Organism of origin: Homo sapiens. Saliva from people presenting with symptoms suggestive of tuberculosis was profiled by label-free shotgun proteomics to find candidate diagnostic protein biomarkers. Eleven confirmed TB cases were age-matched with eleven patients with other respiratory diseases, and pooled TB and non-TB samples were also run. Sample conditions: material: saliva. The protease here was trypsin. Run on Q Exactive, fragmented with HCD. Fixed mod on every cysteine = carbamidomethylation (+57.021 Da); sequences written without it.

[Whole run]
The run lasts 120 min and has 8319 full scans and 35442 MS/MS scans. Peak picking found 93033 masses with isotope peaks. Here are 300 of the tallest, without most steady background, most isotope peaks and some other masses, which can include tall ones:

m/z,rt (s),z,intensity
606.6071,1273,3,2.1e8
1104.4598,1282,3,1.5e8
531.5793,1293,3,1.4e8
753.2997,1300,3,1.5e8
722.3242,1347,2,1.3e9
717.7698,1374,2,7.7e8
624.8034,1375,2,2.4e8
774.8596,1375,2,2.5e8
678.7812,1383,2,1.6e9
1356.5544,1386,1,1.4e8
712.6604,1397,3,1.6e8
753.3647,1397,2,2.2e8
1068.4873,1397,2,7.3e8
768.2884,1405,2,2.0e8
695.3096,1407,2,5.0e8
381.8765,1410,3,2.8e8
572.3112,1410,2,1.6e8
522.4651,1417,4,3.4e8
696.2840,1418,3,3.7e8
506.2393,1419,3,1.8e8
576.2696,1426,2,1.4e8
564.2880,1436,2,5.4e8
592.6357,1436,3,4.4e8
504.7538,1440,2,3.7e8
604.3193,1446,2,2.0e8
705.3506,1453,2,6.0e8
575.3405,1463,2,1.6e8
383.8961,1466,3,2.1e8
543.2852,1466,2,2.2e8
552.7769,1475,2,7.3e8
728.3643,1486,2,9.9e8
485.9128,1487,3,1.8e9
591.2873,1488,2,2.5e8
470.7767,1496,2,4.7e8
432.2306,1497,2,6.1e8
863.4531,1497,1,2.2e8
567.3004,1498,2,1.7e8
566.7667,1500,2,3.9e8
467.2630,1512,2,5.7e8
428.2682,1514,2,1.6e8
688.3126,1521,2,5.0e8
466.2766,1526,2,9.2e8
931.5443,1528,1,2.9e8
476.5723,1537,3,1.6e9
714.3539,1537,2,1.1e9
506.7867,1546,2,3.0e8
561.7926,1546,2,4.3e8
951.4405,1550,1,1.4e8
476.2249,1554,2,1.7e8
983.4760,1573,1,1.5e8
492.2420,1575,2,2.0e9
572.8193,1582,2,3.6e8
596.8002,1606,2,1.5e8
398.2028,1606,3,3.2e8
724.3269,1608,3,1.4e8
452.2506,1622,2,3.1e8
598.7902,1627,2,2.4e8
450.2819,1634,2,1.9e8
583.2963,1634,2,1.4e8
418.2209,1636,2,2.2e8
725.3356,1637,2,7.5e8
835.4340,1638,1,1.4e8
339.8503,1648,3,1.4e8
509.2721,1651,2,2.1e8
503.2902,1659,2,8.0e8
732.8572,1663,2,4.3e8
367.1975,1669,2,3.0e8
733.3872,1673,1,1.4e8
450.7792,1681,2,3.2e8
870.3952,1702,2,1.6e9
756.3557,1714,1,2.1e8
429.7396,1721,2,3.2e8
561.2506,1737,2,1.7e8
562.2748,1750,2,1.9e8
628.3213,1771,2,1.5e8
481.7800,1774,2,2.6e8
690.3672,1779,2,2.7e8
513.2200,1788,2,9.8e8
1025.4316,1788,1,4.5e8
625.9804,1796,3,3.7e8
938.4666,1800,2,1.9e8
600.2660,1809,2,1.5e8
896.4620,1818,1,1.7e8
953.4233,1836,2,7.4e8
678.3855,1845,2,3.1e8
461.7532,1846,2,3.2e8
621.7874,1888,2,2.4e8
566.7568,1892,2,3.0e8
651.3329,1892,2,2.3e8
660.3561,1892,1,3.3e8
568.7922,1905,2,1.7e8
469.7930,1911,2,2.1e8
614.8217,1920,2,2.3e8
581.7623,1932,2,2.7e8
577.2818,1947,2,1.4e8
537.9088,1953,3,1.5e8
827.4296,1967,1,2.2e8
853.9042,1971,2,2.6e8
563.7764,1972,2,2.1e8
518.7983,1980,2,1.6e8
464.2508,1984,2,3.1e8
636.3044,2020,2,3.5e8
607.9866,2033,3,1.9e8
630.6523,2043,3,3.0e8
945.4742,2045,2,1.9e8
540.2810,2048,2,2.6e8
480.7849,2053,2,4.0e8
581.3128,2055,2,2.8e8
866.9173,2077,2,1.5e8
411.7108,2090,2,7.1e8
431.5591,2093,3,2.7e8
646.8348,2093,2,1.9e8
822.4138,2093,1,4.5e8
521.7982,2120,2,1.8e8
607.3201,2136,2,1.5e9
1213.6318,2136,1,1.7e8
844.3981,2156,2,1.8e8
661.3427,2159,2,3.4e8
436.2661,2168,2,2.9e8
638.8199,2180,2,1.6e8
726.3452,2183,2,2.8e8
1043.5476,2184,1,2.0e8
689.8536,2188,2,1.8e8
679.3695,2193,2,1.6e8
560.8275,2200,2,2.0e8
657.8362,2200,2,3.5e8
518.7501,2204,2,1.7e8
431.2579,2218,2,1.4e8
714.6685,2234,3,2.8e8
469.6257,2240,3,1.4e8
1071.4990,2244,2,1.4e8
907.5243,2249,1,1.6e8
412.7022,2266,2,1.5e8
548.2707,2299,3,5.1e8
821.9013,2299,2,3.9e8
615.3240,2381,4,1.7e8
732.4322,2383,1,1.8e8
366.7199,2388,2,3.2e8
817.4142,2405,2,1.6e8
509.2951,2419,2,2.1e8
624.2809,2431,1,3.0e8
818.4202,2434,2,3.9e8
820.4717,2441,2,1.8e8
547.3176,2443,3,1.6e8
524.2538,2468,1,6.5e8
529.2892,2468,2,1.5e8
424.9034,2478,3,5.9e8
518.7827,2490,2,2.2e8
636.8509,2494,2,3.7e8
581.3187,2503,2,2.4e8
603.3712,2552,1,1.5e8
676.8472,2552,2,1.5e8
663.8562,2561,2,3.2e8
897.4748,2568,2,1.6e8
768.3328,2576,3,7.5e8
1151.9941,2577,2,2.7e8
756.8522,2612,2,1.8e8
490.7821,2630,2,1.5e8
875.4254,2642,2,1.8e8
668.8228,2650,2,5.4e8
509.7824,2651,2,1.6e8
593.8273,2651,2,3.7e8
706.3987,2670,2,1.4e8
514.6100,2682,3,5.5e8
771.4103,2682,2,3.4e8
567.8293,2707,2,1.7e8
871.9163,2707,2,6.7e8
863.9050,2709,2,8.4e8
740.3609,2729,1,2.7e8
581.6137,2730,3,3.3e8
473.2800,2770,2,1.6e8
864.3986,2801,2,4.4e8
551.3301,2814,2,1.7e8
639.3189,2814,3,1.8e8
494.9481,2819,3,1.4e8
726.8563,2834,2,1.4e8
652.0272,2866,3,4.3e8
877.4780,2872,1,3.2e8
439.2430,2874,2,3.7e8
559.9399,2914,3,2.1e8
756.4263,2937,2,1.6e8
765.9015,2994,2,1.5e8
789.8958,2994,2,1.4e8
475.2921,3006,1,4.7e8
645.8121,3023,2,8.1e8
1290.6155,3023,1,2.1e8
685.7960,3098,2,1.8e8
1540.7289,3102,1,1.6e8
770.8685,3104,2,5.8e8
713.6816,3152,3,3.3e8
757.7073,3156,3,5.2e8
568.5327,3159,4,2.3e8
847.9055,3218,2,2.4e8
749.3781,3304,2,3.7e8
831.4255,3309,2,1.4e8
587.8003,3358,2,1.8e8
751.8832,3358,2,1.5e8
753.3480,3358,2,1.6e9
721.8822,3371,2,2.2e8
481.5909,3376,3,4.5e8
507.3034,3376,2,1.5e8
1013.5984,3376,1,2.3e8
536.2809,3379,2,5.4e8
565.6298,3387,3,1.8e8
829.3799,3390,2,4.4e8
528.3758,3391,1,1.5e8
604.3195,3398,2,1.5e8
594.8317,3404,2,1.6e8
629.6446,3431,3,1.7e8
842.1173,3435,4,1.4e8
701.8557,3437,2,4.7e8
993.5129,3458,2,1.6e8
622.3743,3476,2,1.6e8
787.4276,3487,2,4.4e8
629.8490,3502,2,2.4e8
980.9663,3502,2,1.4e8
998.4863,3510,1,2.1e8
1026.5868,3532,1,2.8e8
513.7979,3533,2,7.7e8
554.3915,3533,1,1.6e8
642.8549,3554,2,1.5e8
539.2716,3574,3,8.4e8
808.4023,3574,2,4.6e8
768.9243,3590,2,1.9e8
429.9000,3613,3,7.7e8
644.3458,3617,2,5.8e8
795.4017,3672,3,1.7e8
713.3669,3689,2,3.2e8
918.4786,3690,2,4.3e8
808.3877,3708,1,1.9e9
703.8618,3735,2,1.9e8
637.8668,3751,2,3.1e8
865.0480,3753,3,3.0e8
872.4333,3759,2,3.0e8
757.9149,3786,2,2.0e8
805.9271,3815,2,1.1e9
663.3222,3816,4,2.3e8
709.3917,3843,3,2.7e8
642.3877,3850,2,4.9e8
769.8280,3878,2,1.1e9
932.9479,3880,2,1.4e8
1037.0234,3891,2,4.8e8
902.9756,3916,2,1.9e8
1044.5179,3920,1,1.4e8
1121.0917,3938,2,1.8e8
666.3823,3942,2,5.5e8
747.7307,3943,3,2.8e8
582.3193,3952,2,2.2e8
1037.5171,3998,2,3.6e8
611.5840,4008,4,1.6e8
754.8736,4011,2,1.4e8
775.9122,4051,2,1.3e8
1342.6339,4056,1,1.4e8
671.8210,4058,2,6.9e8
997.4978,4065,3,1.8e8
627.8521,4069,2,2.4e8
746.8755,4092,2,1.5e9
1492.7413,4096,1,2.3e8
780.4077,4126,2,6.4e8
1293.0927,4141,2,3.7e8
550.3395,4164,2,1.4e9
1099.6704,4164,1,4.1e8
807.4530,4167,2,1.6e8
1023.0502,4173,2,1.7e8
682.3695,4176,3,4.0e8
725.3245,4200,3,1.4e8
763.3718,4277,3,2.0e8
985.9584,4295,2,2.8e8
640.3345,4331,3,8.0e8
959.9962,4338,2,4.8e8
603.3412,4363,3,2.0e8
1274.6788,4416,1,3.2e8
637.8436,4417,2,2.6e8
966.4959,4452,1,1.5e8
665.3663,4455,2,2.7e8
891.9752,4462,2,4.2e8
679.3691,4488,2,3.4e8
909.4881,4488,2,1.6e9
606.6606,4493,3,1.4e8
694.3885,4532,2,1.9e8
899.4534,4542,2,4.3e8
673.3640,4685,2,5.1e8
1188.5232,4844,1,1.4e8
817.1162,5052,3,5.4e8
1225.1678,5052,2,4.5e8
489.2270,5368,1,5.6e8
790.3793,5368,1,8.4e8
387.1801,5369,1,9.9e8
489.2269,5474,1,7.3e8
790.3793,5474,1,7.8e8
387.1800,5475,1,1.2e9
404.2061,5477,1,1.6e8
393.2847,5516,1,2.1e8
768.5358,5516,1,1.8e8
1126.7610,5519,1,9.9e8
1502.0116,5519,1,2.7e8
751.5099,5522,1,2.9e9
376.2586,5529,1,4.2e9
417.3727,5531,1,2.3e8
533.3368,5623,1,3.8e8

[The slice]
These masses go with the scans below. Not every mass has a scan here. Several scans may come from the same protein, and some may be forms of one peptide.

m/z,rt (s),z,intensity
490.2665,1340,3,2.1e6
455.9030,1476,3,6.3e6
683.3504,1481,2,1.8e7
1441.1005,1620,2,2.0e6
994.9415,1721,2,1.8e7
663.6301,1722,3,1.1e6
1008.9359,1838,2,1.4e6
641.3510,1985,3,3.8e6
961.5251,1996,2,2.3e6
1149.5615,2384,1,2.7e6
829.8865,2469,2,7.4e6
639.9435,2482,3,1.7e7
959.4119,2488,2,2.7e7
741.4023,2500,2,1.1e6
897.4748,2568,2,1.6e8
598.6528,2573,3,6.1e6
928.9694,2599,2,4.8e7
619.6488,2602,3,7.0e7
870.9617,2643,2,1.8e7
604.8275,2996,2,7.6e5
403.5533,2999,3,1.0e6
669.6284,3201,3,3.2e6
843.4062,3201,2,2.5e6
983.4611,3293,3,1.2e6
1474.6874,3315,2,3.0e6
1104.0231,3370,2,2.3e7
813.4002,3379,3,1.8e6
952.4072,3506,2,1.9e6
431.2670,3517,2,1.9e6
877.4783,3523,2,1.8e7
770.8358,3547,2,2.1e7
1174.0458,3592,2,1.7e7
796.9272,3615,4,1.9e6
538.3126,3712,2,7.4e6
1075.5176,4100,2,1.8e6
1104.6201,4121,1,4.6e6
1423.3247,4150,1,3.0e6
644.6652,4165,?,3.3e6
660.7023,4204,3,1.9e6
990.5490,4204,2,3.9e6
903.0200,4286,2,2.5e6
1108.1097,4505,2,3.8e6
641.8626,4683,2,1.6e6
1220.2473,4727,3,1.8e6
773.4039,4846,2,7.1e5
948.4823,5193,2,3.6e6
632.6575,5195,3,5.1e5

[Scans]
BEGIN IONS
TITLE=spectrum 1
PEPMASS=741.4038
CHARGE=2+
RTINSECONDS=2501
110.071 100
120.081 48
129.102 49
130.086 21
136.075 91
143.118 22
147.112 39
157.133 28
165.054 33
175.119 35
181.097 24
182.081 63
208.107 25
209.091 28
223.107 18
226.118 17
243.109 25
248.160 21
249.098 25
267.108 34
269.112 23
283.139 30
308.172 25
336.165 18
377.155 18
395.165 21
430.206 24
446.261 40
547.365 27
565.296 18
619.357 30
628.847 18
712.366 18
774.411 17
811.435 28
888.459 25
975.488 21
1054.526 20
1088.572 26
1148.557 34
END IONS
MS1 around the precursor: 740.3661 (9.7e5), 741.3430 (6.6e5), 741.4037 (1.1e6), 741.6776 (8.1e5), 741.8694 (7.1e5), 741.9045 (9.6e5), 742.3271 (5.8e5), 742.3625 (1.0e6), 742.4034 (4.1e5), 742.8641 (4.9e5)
Best hit: QPPPQEIFVPTTK - 80%
Protein: Small proline-rich protein 3 (SPRR3, Q9UBC9), if the peptide is right
Annotated peaks:
ion	m/z
y1-H2O	129.102
immonium F	120.081
y4	446.261
y1	147.112
b2-NH3	209.091
b2-H2O	208.107
y1-NH3	130.086
y2	248.160
y11(2+)	628.847
internal PPQEI	565.296
internal PPQEIF	712.366
b2	226.118

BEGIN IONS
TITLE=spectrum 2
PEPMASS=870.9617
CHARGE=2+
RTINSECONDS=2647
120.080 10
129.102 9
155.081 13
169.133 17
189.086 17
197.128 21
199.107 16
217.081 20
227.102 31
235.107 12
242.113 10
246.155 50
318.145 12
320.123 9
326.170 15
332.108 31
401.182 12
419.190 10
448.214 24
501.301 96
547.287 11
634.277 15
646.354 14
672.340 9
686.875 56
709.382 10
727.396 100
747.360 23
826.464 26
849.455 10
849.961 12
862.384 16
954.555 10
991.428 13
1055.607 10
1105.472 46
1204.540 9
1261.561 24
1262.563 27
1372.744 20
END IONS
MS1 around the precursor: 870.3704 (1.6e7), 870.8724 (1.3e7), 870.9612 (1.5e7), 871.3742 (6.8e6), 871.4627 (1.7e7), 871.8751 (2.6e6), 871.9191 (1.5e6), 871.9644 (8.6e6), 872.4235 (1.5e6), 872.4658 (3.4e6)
Best hit: [Carbamyl]-VPEPGYTKVPEPGSIK - 25%
Protein: Small proline-rich protein 3 (SPRR3, Q9UBC9), if the peptide is right
Annotated peaks:
ion	m/z
y7	727.396
y5	501.301
y13(2+)	686.875
internal PE	227.102
y8	826.464
b4-H2O	448.214
internal VP	197.128
y13	1372.744
internal VP-CO	169.133
internal PE-CO	199.107
internal VPE	326.170
internal PGYTKV	646.354
internal PG	155.081
internal PGY	318.145
b10-H2O(2+)	547.287
y7-H2O	709.382
y9	954.555
internal PGYT	419.190
y10	1055.607
internal PGS	242.113
y1-H2O	129.102

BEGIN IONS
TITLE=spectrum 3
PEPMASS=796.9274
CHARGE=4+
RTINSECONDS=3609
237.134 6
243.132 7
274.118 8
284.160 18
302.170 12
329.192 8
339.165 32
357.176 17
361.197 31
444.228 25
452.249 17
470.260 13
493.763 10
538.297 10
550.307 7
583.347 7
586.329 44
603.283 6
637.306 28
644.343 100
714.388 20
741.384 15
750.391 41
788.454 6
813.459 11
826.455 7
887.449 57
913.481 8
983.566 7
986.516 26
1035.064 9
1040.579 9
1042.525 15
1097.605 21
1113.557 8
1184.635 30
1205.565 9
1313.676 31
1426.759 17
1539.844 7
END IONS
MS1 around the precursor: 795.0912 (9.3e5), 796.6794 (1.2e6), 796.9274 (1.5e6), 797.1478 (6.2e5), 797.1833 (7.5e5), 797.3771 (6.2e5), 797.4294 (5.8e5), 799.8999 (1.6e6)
Best hit: unknown

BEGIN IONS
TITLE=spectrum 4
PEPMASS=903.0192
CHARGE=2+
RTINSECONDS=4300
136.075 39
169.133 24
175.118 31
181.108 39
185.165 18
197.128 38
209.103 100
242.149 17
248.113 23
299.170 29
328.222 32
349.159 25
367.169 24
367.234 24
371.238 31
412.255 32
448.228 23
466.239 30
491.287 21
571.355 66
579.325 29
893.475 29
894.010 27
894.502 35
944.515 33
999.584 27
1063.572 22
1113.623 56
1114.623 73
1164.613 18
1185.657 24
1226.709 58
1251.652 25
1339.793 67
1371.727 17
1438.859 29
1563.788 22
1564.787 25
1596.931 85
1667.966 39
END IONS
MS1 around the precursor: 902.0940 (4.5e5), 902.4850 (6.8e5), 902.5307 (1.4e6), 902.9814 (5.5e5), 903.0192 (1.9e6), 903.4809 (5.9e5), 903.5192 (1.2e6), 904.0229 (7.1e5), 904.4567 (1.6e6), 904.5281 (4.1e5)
Best hit: HAGTVLLNSLLDTVPVR - 99%
Protein: Phospholipid transfer protein (PLTP, P55058)
Annotated peaks:
ion	m/z
b2	209.103
y15	1596.931
y10 M+1	1114.623
y12	1339.793
y5	571.355
y11	1226.709
y10	1113.623
a2	181.108
y16	1667.966
internal VP	197.128
precursor-NH3(2+)	894.502
y1	175.118
y3	371.238
b5	466.239
b6	579.325
b9	893.475
y13	1438.859
precursor-H2O(2+)	894.010
y9	999.584
b4-H2O	349.159
b4	367.169
internal VP-CO	169.133
b3-H2O	248.113
b5-H2O	448.228
y9-H2O(2+)	491.287

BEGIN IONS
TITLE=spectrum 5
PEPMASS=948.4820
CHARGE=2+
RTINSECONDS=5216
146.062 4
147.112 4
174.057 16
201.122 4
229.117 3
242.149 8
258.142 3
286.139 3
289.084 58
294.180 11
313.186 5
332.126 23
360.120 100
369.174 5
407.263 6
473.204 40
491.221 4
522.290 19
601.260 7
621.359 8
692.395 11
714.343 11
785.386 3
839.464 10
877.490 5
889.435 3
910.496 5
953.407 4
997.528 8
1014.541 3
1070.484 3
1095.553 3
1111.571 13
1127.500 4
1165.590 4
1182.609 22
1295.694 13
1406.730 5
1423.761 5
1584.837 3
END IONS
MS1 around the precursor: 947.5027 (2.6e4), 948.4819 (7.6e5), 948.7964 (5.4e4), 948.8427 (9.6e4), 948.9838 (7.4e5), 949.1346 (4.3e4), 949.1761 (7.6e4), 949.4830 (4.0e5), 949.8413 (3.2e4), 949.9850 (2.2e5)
Best hit: [Acetyl]-MDALQLANSAFAVDLFK - 99%
Protein: Serpin B5 (SERPINB5, P36952)
Annotated peaks:
ion	m/z
b3	360.120
b2	289.084
b4	473.204
a3	332.126
y11	1182.609
y4	522.290
b1	174.057
y10	1111.571
y12	1295.694
y6	692.395
y2	294.180
b6	714.343
y7	839.464
internal LQ	242.149
y5	621.359
y9	997.528
b5	601.260
y3	407.263
y8	910.496
internal ALQ	313.186
y13	1423.761
y13-NH3	1406.730
a1	146.062
y11-NH3	1165.590
y1	147.112
internal DL-CO	201.122
internal AVD	286.139
b7	785.386
internal DL	229.117

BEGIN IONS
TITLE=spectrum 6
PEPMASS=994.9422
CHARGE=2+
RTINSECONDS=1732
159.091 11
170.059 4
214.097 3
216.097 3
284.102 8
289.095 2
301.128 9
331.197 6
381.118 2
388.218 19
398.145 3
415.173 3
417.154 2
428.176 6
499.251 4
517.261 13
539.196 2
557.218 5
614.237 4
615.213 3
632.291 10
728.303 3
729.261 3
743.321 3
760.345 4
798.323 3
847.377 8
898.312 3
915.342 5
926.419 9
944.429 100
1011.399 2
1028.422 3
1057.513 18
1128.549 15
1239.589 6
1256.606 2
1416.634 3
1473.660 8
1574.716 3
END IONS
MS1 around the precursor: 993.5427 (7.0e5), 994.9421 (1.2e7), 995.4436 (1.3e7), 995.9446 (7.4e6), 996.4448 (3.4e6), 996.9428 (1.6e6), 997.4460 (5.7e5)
Best hit: WNNTGCQALPSQDEGPSK - 99%
Protein: Polymeric immunoglobulin receptor (PIGR, P01833)
Annotated peaks:
ion	m/z
y9	944.429
y4	388.218
y10	1057.513
y11	1128.549
y5	517.261
immonium W	159.091
y6	632.291
y9-H2O	926.419
b2	301.128
b2-NH3	284.102
y14	1473.660
y8	847.377
y3	331.197
y12-NH3	1239.589
internal PSQD	428.176
internal PSQDE	557.218
b8-NH3	915.342
y5-H2O	499.251
y7	760.345
internal PSQDEG	614.237
y13	1416.634
b9-NH3	1028.422
y15	1574.716
internal NT	216.097
y7-NH3	743.321
b3	415.173
b3-NH3	398.145
internal CQ	289.095
y12	1256.606
internal GCQA	417.154

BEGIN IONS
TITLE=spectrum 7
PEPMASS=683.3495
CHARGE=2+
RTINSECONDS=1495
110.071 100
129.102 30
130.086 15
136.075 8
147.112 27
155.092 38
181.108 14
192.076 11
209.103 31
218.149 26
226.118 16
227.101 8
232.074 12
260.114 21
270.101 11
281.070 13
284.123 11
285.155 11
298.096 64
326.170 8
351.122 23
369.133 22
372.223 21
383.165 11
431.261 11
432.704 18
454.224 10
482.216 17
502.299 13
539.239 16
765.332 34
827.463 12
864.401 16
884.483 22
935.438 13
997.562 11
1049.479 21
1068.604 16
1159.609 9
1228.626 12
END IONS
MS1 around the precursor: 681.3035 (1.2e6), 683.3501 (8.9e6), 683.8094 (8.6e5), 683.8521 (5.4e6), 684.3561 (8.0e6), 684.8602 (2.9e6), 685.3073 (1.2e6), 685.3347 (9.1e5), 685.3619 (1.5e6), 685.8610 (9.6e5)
Best hit: HCALGPEVANVAK - 99%
Protein: Polymeric immunoglobulin receptor (PIGR, P01833)
Annotated peaks:
ion	m/z
immonium H	110.071
b2	298.096
b7	765.332
y1-H2O	129.102
y1	147.112
y2	218.149
b3-H2O	351.122
b3	369.133
y9	884.483
b10	1049.479
b8(2+)	432.704
b4	482.216
b5	539.239
b8	864.401
y11	1068.604
y1-NH3	130.086
y5	502.299
b9	935.438
y12	1228.626
y8	827.463
internal CA	232.074
internal VAN	285.155
y10	997.562
y4	431.261
internal GPE	284.123
a2	270.101
a4	454.224
internal PEV	326.170
internal PE	227.101

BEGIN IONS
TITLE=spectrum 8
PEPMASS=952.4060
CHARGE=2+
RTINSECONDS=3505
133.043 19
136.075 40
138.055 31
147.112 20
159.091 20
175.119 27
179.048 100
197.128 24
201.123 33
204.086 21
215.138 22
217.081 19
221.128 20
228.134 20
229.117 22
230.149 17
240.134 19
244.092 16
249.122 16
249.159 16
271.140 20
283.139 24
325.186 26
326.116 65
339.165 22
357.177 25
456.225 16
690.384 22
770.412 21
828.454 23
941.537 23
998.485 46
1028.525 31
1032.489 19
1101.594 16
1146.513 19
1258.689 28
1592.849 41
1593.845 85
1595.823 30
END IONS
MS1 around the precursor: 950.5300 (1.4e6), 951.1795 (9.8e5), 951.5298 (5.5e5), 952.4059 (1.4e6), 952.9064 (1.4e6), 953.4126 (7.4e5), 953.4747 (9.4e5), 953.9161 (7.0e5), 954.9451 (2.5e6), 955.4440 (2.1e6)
Best hit: TDTKPVQMMNMEATFC - 90%
Protein: Serpin B5 (SERPINB5, P36952)
Annotated peaks:
ion	m/z
y1	179.048
y2	326.116
internal PVQ	325.186
b7	770.412
b10	1146.513
b9	1032.489
b2	217.081
immonium C(cam)	133.043
internal PVQM	456.225

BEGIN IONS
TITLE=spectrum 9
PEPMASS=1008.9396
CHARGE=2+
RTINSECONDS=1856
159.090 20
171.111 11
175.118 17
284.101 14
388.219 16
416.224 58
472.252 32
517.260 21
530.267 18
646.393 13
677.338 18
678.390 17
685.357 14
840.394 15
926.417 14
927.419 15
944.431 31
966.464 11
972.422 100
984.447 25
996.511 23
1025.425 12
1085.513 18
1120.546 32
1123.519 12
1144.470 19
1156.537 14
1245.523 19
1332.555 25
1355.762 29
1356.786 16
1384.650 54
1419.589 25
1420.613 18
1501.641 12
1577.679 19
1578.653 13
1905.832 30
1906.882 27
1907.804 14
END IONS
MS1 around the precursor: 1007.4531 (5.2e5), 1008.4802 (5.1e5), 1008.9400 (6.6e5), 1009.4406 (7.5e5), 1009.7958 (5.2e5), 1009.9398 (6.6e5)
Best hit: WNNTGCQALPS[Formyl]QDEGPSK - 35%
Protein: Polymeric immunoglobulin receptor (PIGR, P01833), if the peptide is right
Annotated peaks:
ion	m/z
y9	972.422
y5	517.260
immonium W	159.090
y10	1085.513
y4	388.219
b2-NH3	284.101
y11	1156.537
y14	1501.641

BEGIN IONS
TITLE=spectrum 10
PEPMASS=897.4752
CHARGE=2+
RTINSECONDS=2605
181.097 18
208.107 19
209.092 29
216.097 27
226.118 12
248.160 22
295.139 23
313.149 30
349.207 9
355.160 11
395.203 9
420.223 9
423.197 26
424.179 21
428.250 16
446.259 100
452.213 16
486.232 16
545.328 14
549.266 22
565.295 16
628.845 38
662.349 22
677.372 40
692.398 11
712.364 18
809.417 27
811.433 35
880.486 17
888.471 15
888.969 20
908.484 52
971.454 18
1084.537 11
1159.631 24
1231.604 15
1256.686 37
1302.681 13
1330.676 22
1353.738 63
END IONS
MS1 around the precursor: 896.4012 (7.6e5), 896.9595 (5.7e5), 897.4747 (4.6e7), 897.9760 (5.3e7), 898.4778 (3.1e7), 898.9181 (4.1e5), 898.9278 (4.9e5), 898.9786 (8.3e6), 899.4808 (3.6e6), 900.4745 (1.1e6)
Best hit: QPSQPPPQEIFVPTTK - 99%
Protein: Small proline-rich protein 3 (SPRR3, Q9UBC9)
Annotated peaks:
ion	m/z
y4	446.259
y12	1353.738
y12(2+)	677.372
y11(2+)	628.845
y11	1256.686
b3	313.149
b2-NH3	209.092
internal SQ	216.097
b4-H2O	423.197
y10	1159.631
b3-H2O	295.139
internal PPPQEI	662.349
b12-H2O	1330.676
y2	248.160
internal PPPQE	549.266
b4-NH3	424.179
precursor-H2O(2+) M+1	888.969
b2-H2O	208.107
internal PPQEIF	712.364
b9-H2O	971.454
internal PPQE	452.213
y4-H2O	428.250
internal PPQEI	565.295
precursor-H2O(2+)	888.471
b11-H2O	1231.604
y5	545.328
b2	226.118
y6	692.398
internal PQE	355.160
b10-H2O	1084.537
internal QPPP	420.223
y3	349.207

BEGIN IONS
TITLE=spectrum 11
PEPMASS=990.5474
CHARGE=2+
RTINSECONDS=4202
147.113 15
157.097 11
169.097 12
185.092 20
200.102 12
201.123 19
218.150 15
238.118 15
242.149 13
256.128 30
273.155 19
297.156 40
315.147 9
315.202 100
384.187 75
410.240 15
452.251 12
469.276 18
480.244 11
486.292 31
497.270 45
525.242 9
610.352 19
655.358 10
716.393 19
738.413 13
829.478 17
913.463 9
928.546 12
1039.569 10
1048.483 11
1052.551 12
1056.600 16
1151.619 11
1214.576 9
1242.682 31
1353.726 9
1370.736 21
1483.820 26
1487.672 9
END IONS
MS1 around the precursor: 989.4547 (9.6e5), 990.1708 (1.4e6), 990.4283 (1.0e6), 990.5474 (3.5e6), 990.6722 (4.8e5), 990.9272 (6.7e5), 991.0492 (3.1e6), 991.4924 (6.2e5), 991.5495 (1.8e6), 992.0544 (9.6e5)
Best hit: SPAQILQWQVLSNTVPAK - 99%
Protein: Kappa-casein (CSN3, P02668, Bos taurus), a common contaminant
Annotated peaks:
ion	m/z
y3	315.202
b4	384.187
b5	497.270
internal PAQ	297.156
y11	1242.682
b3	256.128
y13	1483.820
y12	1370.736
b2	185.092
y2-NH3	201.123
b6	610.352
y7	716.393
a5	469.276
y8	829.478
y10	1056.600
y1	147.113
internal PAQI	410.240
y2	218.150
b3-H2O	238.118
b7	738.413
internal QI	242.149
y9	928.546
internal AQ	200.102
internal PA	169.097
b9	1052.551
a2	157.097
b10	1151.619
b5-NH3	480.244
y10-NH3	1039.569

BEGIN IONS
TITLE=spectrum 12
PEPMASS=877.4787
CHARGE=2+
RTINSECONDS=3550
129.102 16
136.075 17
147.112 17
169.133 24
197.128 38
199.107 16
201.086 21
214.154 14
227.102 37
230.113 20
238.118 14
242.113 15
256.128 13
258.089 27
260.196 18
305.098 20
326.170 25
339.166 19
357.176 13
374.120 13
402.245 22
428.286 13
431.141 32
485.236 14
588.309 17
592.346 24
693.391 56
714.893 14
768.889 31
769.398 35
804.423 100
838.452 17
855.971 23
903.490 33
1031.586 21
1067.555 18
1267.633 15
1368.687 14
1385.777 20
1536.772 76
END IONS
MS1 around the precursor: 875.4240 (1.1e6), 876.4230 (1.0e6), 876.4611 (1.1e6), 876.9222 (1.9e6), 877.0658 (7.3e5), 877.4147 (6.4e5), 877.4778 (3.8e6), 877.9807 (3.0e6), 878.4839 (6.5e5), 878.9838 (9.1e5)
Best hit: unidentified

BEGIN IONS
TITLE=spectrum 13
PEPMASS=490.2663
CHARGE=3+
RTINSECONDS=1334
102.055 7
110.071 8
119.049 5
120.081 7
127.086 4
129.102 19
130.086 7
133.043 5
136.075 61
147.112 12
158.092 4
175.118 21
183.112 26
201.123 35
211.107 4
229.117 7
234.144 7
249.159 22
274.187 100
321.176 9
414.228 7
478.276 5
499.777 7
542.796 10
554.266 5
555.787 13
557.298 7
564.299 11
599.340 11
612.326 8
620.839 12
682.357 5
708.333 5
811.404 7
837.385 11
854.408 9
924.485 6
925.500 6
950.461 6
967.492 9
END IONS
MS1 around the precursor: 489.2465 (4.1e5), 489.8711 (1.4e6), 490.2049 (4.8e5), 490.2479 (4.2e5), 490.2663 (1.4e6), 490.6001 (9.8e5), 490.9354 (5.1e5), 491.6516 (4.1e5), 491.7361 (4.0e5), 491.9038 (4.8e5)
Best hit: EVIEK[Carbamyl]NRPADVR - 85%
Protein: Phospholipid transfer protein (PLTP, P55058)
Annotated peaks:
ion	m/z
y2	274.187
a2	201.123
y1	175.118
y9-NH3(2+)	555.787
y10(2+)	620.839
y9(2+)	564.299
y10-NH3(2+)	612.326
y7(2+)	414.228
y5	557.298
a1	102.055
y8(2+)	499.777
b2	229.117
b2-H2O	211.107
y1-NH3	158.092

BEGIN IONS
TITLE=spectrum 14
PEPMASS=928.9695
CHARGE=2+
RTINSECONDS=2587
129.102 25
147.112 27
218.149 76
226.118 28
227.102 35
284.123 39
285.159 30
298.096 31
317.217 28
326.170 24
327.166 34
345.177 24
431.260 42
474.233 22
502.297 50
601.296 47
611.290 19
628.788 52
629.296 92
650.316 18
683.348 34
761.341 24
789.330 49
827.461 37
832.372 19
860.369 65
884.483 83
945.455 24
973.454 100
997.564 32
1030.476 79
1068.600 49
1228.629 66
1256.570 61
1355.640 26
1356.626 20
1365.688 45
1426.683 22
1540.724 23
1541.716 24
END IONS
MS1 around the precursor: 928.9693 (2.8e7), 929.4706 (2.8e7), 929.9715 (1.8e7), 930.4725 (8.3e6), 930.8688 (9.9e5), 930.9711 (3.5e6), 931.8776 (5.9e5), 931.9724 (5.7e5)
Against scan 7, the neutral mass is about 491.24 Da heavier. Recurring here: scan 7's y2, y4, y5, y8, y9, y10, y11 and y12. Moved by the same mass: scan 7's b2 to 789.330 (b7 here), b3 to 860.369 (b8 here), b4 to 973.454 (b9 here), b5 to 1030.476 (b10 here), b7 to 1256.570 (b12 here).
Best hit: GSVTFHCALGPEVANVAK - 99%
Protein: Polymeric immunoglobulin receptor (PIGR, P01833)
Annotated peaks:
ion	m/z
b9	973.454
b6	629.296
y9	884.483
b10	1030.476
y2	218.149
y12	1228.629
b8	860.369
b12	1256.570
b12(2+)	628.788
y5	502.297
b7	789.330
y11	1068.600
y13	1365.688
y4	431.260
internal GPE	284.123
y8	827.461
internal PE	227.102
y13(2+)	683.348
b4-H2O	327.166
y10	997.564
internal HC	298.096
b3-H2O	226.118
y3	317.217
y1	147.112
b13	1355.640
y1-H2O	129.102
b15 M+1	1541.716
a9	945.455
internal PEV	326.170
b4	345.177
a7	761.341
b15	1540.724
b5-H2O	474.233
b14	1426.683
b6-H2O	611.290
a8	832.372

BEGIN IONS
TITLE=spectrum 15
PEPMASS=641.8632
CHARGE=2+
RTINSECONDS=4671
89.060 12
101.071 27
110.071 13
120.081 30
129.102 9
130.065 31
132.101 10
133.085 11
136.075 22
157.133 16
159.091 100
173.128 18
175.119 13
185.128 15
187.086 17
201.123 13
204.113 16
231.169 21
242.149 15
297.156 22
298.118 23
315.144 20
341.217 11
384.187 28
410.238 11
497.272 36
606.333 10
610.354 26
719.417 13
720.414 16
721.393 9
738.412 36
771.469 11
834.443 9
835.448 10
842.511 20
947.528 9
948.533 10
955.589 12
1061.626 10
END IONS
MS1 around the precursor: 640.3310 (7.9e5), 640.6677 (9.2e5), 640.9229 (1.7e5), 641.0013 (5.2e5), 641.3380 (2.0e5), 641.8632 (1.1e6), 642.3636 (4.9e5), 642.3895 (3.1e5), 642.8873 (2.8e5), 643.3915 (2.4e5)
Compared with scan 11, this peptide measures about 697.37 Da lighter. The peaks in common include scan 11's b4, b5, b6 and b7.
Best hit: SPAQILQWQVL - 99%
Protein: Kappa-casein (CSN3, P02668, Bos taurus), a common contaminant
Annotated peaks:
ion	m/z
immonium W	159.091
b7	738.412
b5	497.272
b4	384.187
immonium Q	101.071
b6	610.354
internal PAQ	297.156
y2	231.169
internal PAQI	410.238
y3-H2O	341.217
y1	132.101

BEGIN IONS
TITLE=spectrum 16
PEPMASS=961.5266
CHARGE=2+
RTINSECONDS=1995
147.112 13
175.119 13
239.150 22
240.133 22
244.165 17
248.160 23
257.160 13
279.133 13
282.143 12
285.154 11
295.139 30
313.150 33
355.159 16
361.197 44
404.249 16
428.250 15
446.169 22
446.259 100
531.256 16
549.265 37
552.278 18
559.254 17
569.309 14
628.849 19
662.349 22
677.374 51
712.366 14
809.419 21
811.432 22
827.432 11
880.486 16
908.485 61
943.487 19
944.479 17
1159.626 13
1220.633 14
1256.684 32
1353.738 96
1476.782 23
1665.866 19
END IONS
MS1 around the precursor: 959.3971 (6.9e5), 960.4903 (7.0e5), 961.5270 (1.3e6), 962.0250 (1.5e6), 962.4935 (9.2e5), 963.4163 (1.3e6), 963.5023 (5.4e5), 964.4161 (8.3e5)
Compared with scan 10, this peptide measures about 128.10 Da heavier. Recurring here: that scan's y2, y4, y10, y11, y11(2+), y12 and y12(2+).
Best hit: KQPSQPPPQEIFVPTTK - 90%
Protein: Small proline-rich protein 3 (SPRR3, Q9UBC9)
Annotated peaks:
ion	m/z
y4	446.259
y12	1353.738
y12(2+)	677.374
internal PPPQE	549.265
internal QPS	313.150
y11	1256.684
internal QPS-H2O	295.139
b13	1476.782
y2	248.160
b2-NH3	240.133
internal PPPQEI	662.349
b2-H2O	239.150
y15	1665.866
y11(2+)	628.849
b5-NH3	552.278
internal PQE	355.159
y4-H2O	428.250
internal PPQEIF	712.366
y10	1159.626
y1	147.112
b2	257.160

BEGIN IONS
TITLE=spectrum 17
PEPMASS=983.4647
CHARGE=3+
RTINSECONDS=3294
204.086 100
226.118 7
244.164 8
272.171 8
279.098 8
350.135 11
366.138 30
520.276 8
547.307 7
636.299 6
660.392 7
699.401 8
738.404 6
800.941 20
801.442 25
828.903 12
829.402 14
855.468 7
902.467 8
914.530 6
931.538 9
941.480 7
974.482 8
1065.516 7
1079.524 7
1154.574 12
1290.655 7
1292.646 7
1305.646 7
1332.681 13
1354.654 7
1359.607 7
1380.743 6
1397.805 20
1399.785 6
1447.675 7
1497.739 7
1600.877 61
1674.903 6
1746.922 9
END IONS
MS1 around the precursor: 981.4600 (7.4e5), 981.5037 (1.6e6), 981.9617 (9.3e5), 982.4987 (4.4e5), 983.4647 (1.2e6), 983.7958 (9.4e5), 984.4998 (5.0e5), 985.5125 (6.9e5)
Best hit: VPGNVTAVLGETLK plus an N-glycan near 1550 Da; its composition is open, taking the precursor as the M+1 isotope peak - 90%
Protein: Polymeric immunoglobulin receptor (PIGR, P01833)
Annotated peaks:
ion	m/z
HexNAc	204.086
Y1	1600.877
HexHexNAc	366.138
Y1(2+) M+1	801.442
Y0	1397.805
Y1(2+)	800.941
y9	931.538
Y1+Fuc	1746.922
Y2(2+)	902.467
Y0(2+)	699.401
y6	660.392
y5	547.307
b8	738.404
y9-NH3	914.530

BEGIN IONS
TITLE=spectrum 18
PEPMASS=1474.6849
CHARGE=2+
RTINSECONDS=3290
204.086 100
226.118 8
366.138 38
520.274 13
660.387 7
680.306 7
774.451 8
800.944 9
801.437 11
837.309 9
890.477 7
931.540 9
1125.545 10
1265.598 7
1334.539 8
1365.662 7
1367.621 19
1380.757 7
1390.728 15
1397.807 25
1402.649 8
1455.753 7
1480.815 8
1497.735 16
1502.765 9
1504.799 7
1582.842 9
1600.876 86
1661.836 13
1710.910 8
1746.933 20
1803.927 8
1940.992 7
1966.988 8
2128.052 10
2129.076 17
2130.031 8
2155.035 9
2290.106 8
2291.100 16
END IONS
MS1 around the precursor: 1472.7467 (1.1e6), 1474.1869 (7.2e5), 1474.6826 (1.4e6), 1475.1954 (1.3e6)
Best hit: no confident match

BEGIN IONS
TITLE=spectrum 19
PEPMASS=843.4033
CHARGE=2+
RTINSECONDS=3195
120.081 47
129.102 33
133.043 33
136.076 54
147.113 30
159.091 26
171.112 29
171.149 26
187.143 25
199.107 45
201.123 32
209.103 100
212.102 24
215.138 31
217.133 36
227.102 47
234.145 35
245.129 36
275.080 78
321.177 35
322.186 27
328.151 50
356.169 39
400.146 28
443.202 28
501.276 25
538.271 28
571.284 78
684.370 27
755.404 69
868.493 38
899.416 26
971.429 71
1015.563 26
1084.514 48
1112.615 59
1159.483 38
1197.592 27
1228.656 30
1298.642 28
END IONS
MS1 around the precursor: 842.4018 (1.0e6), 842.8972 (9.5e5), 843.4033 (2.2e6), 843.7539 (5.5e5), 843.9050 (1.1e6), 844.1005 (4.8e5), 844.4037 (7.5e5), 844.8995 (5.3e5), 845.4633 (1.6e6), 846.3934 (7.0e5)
Best hit: GGCITLISS[Formyl]EGYVSSK - 45%; GGCITLIS[Formyl]SEGYVSSK - 45%
Too few site-determining ions to place the modification firmly.
Protein: Polymeric immunoglobulin receptor (PIGR, P01833)
Annotated peaks for the leading candidate:
ion	m/z
b3	275.080
y9	971.429
immonium Y	136.076
y10	1084.514
y2	234.145
y3	321.177
immonium C(cam)	133.043
y1-H2O	129.102
y1	147.113
y12	1298.642
y11	1197.592

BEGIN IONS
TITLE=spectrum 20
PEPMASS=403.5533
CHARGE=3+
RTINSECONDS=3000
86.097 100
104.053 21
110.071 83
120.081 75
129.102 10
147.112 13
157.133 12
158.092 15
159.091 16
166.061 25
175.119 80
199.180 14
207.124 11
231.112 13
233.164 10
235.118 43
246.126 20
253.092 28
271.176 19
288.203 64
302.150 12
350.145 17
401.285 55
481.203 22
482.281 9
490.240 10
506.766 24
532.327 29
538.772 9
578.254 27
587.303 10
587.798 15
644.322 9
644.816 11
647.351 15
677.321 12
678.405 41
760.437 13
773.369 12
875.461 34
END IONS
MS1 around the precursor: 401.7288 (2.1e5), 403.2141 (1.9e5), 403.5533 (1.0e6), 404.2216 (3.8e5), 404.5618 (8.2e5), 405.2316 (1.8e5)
Best hit: VPHDLDMLLR - 99%
Protein: Phospholipid transfer protein (PLTP, P55058)
Annotated peaks:
ion	m/z
immonium L/I	86.097
immonium H	110.071
y1	175.119
y2	288.203
y3	401.285
internal PH	235.118
y7	875.461
y4	532.327
internal HD	253.092
internal PHDLD	578.254
y8(2+)	506.766
internal HDLD	481.203
immonium M	104.053
y2-NH3	271.176
internal PHD	350.145
y1-NH3	158.092
y5	647.351
y6	760.437
b6	677.321
internal PH-CO	207.124

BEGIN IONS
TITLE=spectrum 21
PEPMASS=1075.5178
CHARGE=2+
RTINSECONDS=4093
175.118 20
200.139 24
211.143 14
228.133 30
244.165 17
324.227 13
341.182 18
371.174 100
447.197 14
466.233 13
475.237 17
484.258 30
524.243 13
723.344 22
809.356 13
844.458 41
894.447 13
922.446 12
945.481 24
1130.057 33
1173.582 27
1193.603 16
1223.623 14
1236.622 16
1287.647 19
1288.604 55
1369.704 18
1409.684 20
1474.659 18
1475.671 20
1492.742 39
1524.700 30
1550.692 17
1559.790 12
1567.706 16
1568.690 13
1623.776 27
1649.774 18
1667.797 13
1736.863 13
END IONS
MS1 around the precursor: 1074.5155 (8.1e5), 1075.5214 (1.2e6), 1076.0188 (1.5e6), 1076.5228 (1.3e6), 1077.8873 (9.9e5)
Best hit: CPLLVDSEGWVK[Carbamyl]AQYEGR - 30%
Protein: Polymeric immunoglobulin receptor (PIGR, P01833), if the peptide is right
Annotated peaks:
ion	m/z
b3	371.174
b4	484.258
y6	723.344
y1	175.118
b12-H2O	1409.684
y14-NH3	1649.774
y13-NH3	1550.692
y13	1567.706
y10	1236.622
y4	524.243
internal PLL	324.227
y7	894.447

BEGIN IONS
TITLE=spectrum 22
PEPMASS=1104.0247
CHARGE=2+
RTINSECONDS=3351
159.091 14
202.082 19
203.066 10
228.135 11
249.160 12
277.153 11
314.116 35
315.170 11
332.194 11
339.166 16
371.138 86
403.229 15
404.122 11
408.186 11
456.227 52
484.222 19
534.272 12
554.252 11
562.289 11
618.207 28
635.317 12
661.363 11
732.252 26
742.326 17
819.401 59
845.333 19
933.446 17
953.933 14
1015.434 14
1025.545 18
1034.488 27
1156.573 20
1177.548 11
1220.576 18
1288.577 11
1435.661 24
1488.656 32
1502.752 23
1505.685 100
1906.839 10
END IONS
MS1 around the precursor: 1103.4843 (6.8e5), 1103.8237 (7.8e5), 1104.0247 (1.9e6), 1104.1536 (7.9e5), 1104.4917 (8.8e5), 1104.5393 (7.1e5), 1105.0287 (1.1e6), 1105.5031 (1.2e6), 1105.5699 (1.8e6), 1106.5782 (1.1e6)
Best hit: QLNSESLSQWTNPSTMANAK - 90%
Protein: Serpin B5 (SERPINB5, P36952)
Annotated peaks:
ion	m/z
y8	819.401
y10	1034.488
y13	1435.661
y11	1220.576
y9	933.446
b3-NH3	339.166
y4	403.229
immonium W	159.091
y5	534.272
y6	635.317
y3	332.194
b5-H2O	554.252
y3-NH3	315.170

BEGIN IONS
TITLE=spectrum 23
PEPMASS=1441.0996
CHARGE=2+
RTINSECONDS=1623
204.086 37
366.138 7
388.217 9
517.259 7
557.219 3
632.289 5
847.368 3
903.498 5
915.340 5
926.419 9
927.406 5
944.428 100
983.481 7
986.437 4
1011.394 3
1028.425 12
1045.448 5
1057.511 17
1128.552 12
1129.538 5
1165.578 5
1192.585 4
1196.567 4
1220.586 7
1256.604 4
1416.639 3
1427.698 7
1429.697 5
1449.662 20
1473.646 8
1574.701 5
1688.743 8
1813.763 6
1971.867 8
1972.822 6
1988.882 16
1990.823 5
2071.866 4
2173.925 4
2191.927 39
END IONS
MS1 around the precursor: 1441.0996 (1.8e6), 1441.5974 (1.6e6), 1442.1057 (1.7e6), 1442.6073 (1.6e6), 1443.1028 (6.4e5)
Best hit: WN[Glycan:HexNAc2Hex3]NTGCQALPSQDEGPSK - 90%
Protein: Polymeric immunoglobulin receptor (PIGR, P01833)
Annotated peaks:
ion	m/z
y9	944.428
Y1	2191.927
HexNAc	204.086
y10	1057.511
Y0	1988.882
b9-NH3	1028.425
y11	1128.552
y4	388.217
y9-H2O	926.419
y16	1688.743
y14	1473.646
y5	517.259
HexHexNAc	366.138
b9	1045.448
y6	632.289
y15	1574.701
b8-NH3	915.340
y9-NH3	927.406
y12	1256.604
y8	847.368
y13	1416.639
internal PSQDE	557.219

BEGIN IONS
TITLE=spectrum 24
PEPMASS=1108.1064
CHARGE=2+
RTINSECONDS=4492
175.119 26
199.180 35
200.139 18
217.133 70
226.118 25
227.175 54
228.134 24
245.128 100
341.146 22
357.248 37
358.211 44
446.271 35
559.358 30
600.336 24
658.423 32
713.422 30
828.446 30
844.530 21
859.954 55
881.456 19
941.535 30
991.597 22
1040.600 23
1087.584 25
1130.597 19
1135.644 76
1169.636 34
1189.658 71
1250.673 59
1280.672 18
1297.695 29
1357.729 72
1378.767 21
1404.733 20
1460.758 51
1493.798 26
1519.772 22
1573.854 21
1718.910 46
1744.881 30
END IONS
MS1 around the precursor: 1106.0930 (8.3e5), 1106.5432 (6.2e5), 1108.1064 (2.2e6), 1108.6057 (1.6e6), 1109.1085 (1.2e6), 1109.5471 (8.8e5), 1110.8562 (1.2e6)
Best hit: unidentified

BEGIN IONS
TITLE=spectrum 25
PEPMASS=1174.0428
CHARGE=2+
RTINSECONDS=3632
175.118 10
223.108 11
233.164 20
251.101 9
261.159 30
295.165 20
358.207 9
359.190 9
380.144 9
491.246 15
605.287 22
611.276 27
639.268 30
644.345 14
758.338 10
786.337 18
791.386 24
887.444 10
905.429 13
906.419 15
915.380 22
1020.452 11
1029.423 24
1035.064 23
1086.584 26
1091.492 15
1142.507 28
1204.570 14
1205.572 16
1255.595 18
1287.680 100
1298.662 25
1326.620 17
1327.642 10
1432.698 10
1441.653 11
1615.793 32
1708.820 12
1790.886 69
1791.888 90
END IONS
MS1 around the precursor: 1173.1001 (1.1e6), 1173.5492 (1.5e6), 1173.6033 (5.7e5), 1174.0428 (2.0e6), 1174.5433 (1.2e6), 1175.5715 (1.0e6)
Best hit: DLTDGHFENILADNSVNDQTK selected as M+1 - 90%
Protein: Serpin B5 (SERPINB5, P36952)
Annotated peaks:
ion	m/z
b6	639.268
b10	1142.507
a6	611.276
y7	791.386
b9	1029.423
y5	605.287
b8	915.380
b11	1255.595
b7	786.337
b12	1326.620
y11 M+1	1205.572
y10	1091.492
y4	491.246
y11	1204.570
y8	905.429
b13	1441.653
y9	1020.452
a7	758.338
y3-H2O	358.207
y3-NH3	359.190

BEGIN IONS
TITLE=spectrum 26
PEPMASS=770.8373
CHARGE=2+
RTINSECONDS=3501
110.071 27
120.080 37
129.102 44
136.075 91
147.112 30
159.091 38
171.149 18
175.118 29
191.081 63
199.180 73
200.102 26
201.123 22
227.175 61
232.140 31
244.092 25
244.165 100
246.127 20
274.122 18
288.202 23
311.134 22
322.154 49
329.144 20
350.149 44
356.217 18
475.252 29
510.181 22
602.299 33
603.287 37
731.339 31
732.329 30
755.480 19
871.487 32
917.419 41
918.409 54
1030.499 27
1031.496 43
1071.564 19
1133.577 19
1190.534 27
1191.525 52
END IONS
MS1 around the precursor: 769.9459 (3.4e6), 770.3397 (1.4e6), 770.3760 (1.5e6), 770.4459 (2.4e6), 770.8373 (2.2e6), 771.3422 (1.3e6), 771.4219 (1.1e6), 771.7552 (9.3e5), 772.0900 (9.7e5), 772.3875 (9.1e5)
Best hit: YWCLWEGAQN[Deamidated]GR - 95%; YWCLWEGAQ[Deamidated]NGR - 5%
Too few site-determining ions to place the modification firmly.
Protein: Polymeric immunoglobulin receptor (PIGR, P01833)
Annotated peaks for the leading candidate:
ion	m/z
immonium Y	136.075
y8	918.409
y10	1191.525
a2	322.154
b2	350.149
y9	1031.496
immonium W	159.091
y6	603.287
y2	232.140
y7	732.329
y1	175.118
b3	510.181

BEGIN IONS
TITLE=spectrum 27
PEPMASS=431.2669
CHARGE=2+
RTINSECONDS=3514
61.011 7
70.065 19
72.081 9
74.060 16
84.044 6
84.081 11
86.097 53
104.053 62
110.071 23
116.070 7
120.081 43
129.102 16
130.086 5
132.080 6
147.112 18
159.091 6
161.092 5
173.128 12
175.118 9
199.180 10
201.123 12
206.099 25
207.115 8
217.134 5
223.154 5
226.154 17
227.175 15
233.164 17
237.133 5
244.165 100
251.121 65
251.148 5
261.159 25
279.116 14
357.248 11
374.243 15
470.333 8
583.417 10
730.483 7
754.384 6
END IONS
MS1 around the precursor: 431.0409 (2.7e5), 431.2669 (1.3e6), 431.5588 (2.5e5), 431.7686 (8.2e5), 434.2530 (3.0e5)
Best hit: MFILLPK - 99%
Protein: Serpin B5 (SERPINB5, P36952)
Annotated peaks:
ion	m/z
y2	244.165
a2	251.121
immonium M	104.053
immonium L/I	86.097
immonium F	120.081
internal FI	261.159
immonium P	70.065
y1	147.112
internal FI-CO	233.164
y2-H2O	226.154
y1-H2O	129.102
internal FIL	374.243
internal IL	227.175
b2	279.116
y3	357.248
immonium K-NH3	84.081
y5	583.417
internal IL-CO	199.180
y4	470.333
y6	730.483
y1-NH3	130.086

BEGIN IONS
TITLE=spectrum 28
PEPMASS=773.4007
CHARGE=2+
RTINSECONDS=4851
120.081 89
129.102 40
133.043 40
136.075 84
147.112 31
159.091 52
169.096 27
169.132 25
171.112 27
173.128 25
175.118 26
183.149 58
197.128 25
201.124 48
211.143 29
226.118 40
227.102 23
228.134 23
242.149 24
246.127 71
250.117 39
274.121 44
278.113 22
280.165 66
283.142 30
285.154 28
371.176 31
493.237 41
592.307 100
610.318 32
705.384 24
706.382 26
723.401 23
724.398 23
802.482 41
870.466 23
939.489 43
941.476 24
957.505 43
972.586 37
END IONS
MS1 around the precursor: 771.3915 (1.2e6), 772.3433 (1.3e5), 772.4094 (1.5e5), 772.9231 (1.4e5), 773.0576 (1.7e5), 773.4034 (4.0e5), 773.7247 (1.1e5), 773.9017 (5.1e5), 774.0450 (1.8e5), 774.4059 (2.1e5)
Best hit: EPLGNVLFSPICLS - 85%
Protein: Serpin B5 (SERPINB5, P36952)
Annotated peaks:
ion	m/z
b6-H2O	592.307
immonium F	120.081
y2-H2O	201.124
b9	957.505
b9-H2O	939.489
b5-H2O	493.237
immonium C(cam)	133.043
b6	610.318
internal PIC	371.176
internal LGN	285.154
b7-NH3	706.382
b7-H2O	705.384
b8	870.466
b7	723.401
b2	227.102

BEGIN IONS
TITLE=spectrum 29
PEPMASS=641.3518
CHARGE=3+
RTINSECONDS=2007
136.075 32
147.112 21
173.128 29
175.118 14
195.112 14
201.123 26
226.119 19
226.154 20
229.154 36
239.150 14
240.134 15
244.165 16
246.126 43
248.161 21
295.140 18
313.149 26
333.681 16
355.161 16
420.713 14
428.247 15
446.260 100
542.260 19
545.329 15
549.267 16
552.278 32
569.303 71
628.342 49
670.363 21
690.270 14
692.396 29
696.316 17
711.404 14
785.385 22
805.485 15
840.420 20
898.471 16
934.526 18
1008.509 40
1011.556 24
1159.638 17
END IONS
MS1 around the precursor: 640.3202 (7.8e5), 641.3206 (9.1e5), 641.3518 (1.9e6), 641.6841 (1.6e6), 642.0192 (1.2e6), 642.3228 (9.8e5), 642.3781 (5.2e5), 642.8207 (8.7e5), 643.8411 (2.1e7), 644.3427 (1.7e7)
The same neutral mass as scan 16, in a different charge state and at about the same time. The peaks in common include scan 16's y1, y2, y4 and y10.
Best hit: KQPSQPPPQEIFVPTTK - 99%
Protein: Small proline-rich protein 3 (SPRR3, Q9UBC9)
Annotated peaks:
ion	m/z
y4	446.260
b5	569.303
b5-NH3	552.278
y6	692.396
internal QPS	313.149
y1	147.112
y2	248.161
internal QP	226.119
internal QPS-H2O	295.140
y8	934.526
y10	1159.638
b6(2+)	333.681
internal PPPQE	549.267
internal PQE	355.161
y5	545.329
b2-NH3	240.134
y7	805.485
y4-H2O	428.247
b2-H2O	239.150
internal PP	195.112

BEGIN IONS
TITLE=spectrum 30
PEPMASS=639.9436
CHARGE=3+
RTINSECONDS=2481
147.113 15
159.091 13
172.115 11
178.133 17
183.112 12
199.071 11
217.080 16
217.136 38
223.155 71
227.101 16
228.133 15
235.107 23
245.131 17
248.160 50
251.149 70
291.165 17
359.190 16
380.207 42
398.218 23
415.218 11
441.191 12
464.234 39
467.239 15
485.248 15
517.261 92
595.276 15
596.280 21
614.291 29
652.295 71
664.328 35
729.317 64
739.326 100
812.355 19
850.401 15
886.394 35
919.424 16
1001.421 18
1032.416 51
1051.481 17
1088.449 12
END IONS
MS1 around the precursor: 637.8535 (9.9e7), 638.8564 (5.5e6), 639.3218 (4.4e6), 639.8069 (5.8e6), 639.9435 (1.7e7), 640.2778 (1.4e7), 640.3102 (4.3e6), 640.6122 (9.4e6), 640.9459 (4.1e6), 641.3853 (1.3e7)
Best hit: HIFSEDTSDFSGMSETK - 99%
Protein: Serpin B5 (SERPINB5, P36952)
Annotated peaks:
ion	m/z
y7	739.326
a2	223.155
y6	652.295
b2	251.149
b6	729.317
b9	1032.416
y2	248.160
b3-H2O	380.207
y4	464.234
y8	886.394
b5	614.291
b3	398.218
internal FS	235.107
b5-H2O	596.280
b7-H2O	812.355
y9	1001.421
internal SE	217.080
y3-H2O	359.190
y1	147.113
b4-H2O	467.239
y5	595.276
b4	485.248
y10	1088.449
internal SE-H2O	199.071

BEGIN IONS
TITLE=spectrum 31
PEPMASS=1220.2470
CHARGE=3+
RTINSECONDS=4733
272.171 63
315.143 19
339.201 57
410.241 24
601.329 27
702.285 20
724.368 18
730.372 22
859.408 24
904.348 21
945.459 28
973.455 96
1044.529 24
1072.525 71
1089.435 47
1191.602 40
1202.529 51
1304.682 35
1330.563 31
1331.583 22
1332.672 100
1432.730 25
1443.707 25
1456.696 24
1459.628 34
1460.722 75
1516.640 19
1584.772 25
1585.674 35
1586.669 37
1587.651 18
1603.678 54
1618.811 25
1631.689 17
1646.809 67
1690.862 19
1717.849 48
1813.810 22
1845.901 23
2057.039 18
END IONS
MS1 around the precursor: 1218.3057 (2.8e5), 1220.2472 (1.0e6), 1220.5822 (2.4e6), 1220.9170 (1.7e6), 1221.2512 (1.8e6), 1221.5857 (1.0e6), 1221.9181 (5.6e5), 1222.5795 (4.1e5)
Best hit: YLCGAHSDGQLQEGSPIQAWQLFVNEES[Formyl]TIPR - 55%; YLCGAHSDGQLQEGSPIQAWQLFVNEEST[Formyl]IPR - 35%
Too few site-determining ions to place the modification firmly.
Protein: Polymeric immunoglobulin receptor (PIGR, P01833)
Annotated peaks for the leading candidate:
ion	m/z
y11	1332.672
y8	973.455
y12	1460.722
y9	1072.525
y13	1646.809
y2	272.171
internal PIQ	339.201
b15	1603.678
b11	1202.529
y14	1717.849
b10	1089.435
b15-NH3	1586.669
b15-H2O	1585.674
b13	1459.628
b12	1330.563
y5	601.329
y12-NH3	1443.707
y7	859.408
internal PIQA	410.241
y15	1845.901
y6	730.372
b17	1813.810
b8	904.348
b14	1516.640
internal WQ	315.143

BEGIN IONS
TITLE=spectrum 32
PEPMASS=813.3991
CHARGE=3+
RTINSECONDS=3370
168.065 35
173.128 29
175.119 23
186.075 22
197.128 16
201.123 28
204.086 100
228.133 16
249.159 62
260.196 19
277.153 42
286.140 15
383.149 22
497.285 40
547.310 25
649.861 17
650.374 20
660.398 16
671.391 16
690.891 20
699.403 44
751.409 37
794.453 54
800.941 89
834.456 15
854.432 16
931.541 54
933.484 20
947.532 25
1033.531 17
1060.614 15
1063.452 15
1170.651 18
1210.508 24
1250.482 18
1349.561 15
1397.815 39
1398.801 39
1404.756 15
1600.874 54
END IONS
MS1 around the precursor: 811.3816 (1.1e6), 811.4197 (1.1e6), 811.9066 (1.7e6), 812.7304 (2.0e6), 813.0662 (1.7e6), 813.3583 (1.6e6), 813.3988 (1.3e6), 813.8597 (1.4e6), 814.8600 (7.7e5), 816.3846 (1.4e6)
Best hit: VPGNVTAVLGETLK, glycosylated (about 1038 Da of glycan, composition uncertain), taking the precursor as the M+2 isotope peak - 90%
Protein: Polymeric immunoglobulin receptor (PIGR, P01833)
Annotated peaks:
ion	m/z
HexNAc	204.086
Y1(2+)	800.941
Y1	1600.874
y9	931.541
Y0(2+)	699.403
Y0	1397.815
HexNAc-2H2O	168.065
internal VT-CO	173.128
internal VT	201.123
y5	547.310
HexNAc-H2O	186.075
y2	260.196
y13(2+)	649.861
b2	197.128
y6	660.398
b9-NH3	834.456

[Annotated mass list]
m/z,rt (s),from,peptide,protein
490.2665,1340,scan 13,EVIEK[Carbamyl]NRPADVR,PLTP
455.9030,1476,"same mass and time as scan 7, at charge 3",HCALGPEVANVAK,PIGR
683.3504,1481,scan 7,HCALGPEVANVAK,PIGR
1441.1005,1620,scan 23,WN[Glycan:HexNAc2Hex3]NTGCQALPSQDEGPSK,PIGR
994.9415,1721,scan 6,WNNTGCQALPSQDEGPSK,PIGR
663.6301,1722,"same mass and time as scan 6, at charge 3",WNNTGCQALPSQDEGPSK,PIGR
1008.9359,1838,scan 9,WNNTGCQALPS[Formyl]QDEGPSK (only a guess),"PIGR, if the peptide is right"
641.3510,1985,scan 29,KQPSQPPPQEIFVPTTK,SPRR3
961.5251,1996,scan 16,KQPSQPPPQEIFVPTTK,SPRR3
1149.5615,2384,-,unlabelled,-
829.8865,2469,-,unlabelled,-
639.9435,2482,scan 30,HIFSEDTSDFSGMSETK,SERPINB5
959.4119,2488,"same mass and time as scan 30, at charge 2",HIFSEDTSDFSGMSETK,SERPINB5
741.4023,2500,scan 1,QPPPQEIFVPTTK (uncertain),"SPRR3, if the peptide is right"
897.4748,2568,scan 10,QPSQPPPQEIFVPTTK,SPRR3
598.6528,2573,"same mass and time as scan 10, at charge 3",QPSQPPPQEIFVPTTK,SPRR3
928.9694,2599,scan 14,GSVTFHCALGPEVANVAK,PIGR
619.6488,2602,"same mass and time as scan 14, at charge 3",GSVTFHCALGPEVANVAK,PIGR
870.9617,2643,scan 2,[Carbamyl]-VPEPGYTKVPEPGSIK (only a guess),"SPRR3, if the peptide is right"
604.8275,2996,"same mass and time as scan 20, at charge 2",VPHDLDMLLR,PLTP
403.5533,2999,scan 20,VPHDLDMLLR,PLTP
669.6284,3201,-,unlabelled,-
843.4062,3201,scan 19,GGCITLISS[Formyl]EGYVSSK (site uncertain),PIGR
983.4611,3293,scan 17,"VPGNVTAVLGETLK, glycosylated (about 1550 Da of glycan, composition uncertain), taking the precursor as the M+1 isotope peak",PIGR
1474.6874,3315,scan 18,unlabelled,-
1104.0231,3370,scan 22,QLNSESLSQWTNPSTMANAK,SERPINB5
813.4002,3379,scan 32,"VPGNVTAVLGETLK, glycosylated (about 1038 Da of glycan, composition uncertain), taking the precursor as the M+2 isotope peak",PIGR
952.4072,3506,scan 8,TDTKPVQMMNMEATFC,SERPINB5
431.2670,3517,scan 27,MFILLPK,SERPINB5
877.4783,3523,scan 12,unlabelled,-
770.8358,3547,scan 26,YWCLWEGAQN[Deamidated]GR (site uncertain),PIGR
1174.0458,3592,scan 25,DLTDGHFENILADNSVNDQTK selected as M+1,SERPINB5
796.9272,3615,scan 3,unlabelled,-
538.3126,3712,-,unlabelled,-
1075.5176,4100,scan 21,CPLLVDSEGWVK[Carbamyl]AQYEGR (only a guess),"PIGR, if the peptide is right"
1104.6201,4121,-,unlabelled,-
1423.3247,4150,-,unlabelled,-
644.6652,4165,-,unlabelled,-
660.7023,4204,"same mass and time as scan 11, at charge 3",SPAQILQWQVLSNTVPAK,"CSN3 of Bos taurus, a contaminant"
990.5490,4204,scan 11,SPAQILQWQVLSNTVPAK,"CSN3 of Bos taurus, a contaminant"
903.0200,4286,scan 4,HAGTVLLNSLLDTVPVR,PLTP
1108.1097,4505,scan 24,unlabelled,-
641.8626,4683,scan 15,SPAQILQWQVL,"CSN3 of Bos taurus, a contaminant"
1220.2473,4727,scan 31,YLCGAHSDGQLQEGSPIQAWQLFVNEES[Formyl]TIPR (site uncertain),PIGR
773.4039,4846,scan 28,EPLGNVLFSPICLS,SERPINB5
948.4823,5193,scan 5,[Acetyl]-MDALQLANSAFAVDLFK,SERPINB5
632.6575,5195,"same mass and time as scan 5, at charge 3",[Acetyl]-MDALQLANSAFAVDLFK,SERPINB5

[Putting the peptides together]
- Scans 4, 13 and 20: 3 peptides of Phospholipid transfer protein (PLTP, P55058). These scans cover residues 190-206, 295-304 and 470-481 of its 493 residues.
- Scans 5, 8, 22, 25, 27, 28 and 30: 7 peptides of Serpin B5 (SERPINB5, P36952). These scans cover residues 1-17, 23-36, 138-158, 190-205, 228-234, 249-268 and 295-311 of its 375 residues.
- Scans 6, 7, 14, 17, 19, 23, 26, 31 and 32: 7 peptides of Polymeric immunoglobulin receptor (PIGR, P01833). These scans cover residues 62-77, 251-268, 323-354, 383-394, 466-479 and 498-515 of its 764 residues. Scans 9 and 21 may belong here too.
- Scans 10, 16 and 29: 2 peptides of Small proline-rich protein 3 (SPRR3, Q9UBC9). These scans cover residues 22-38 of its 169 residues. Scans 1 and 2 may belong here too.
- Scans 11 and 15: 2 peptides of Kappa-casein (CSN3, P02668, Bos taurus), a common contaminant. These scans cover residues 90-107 of its 190 residues.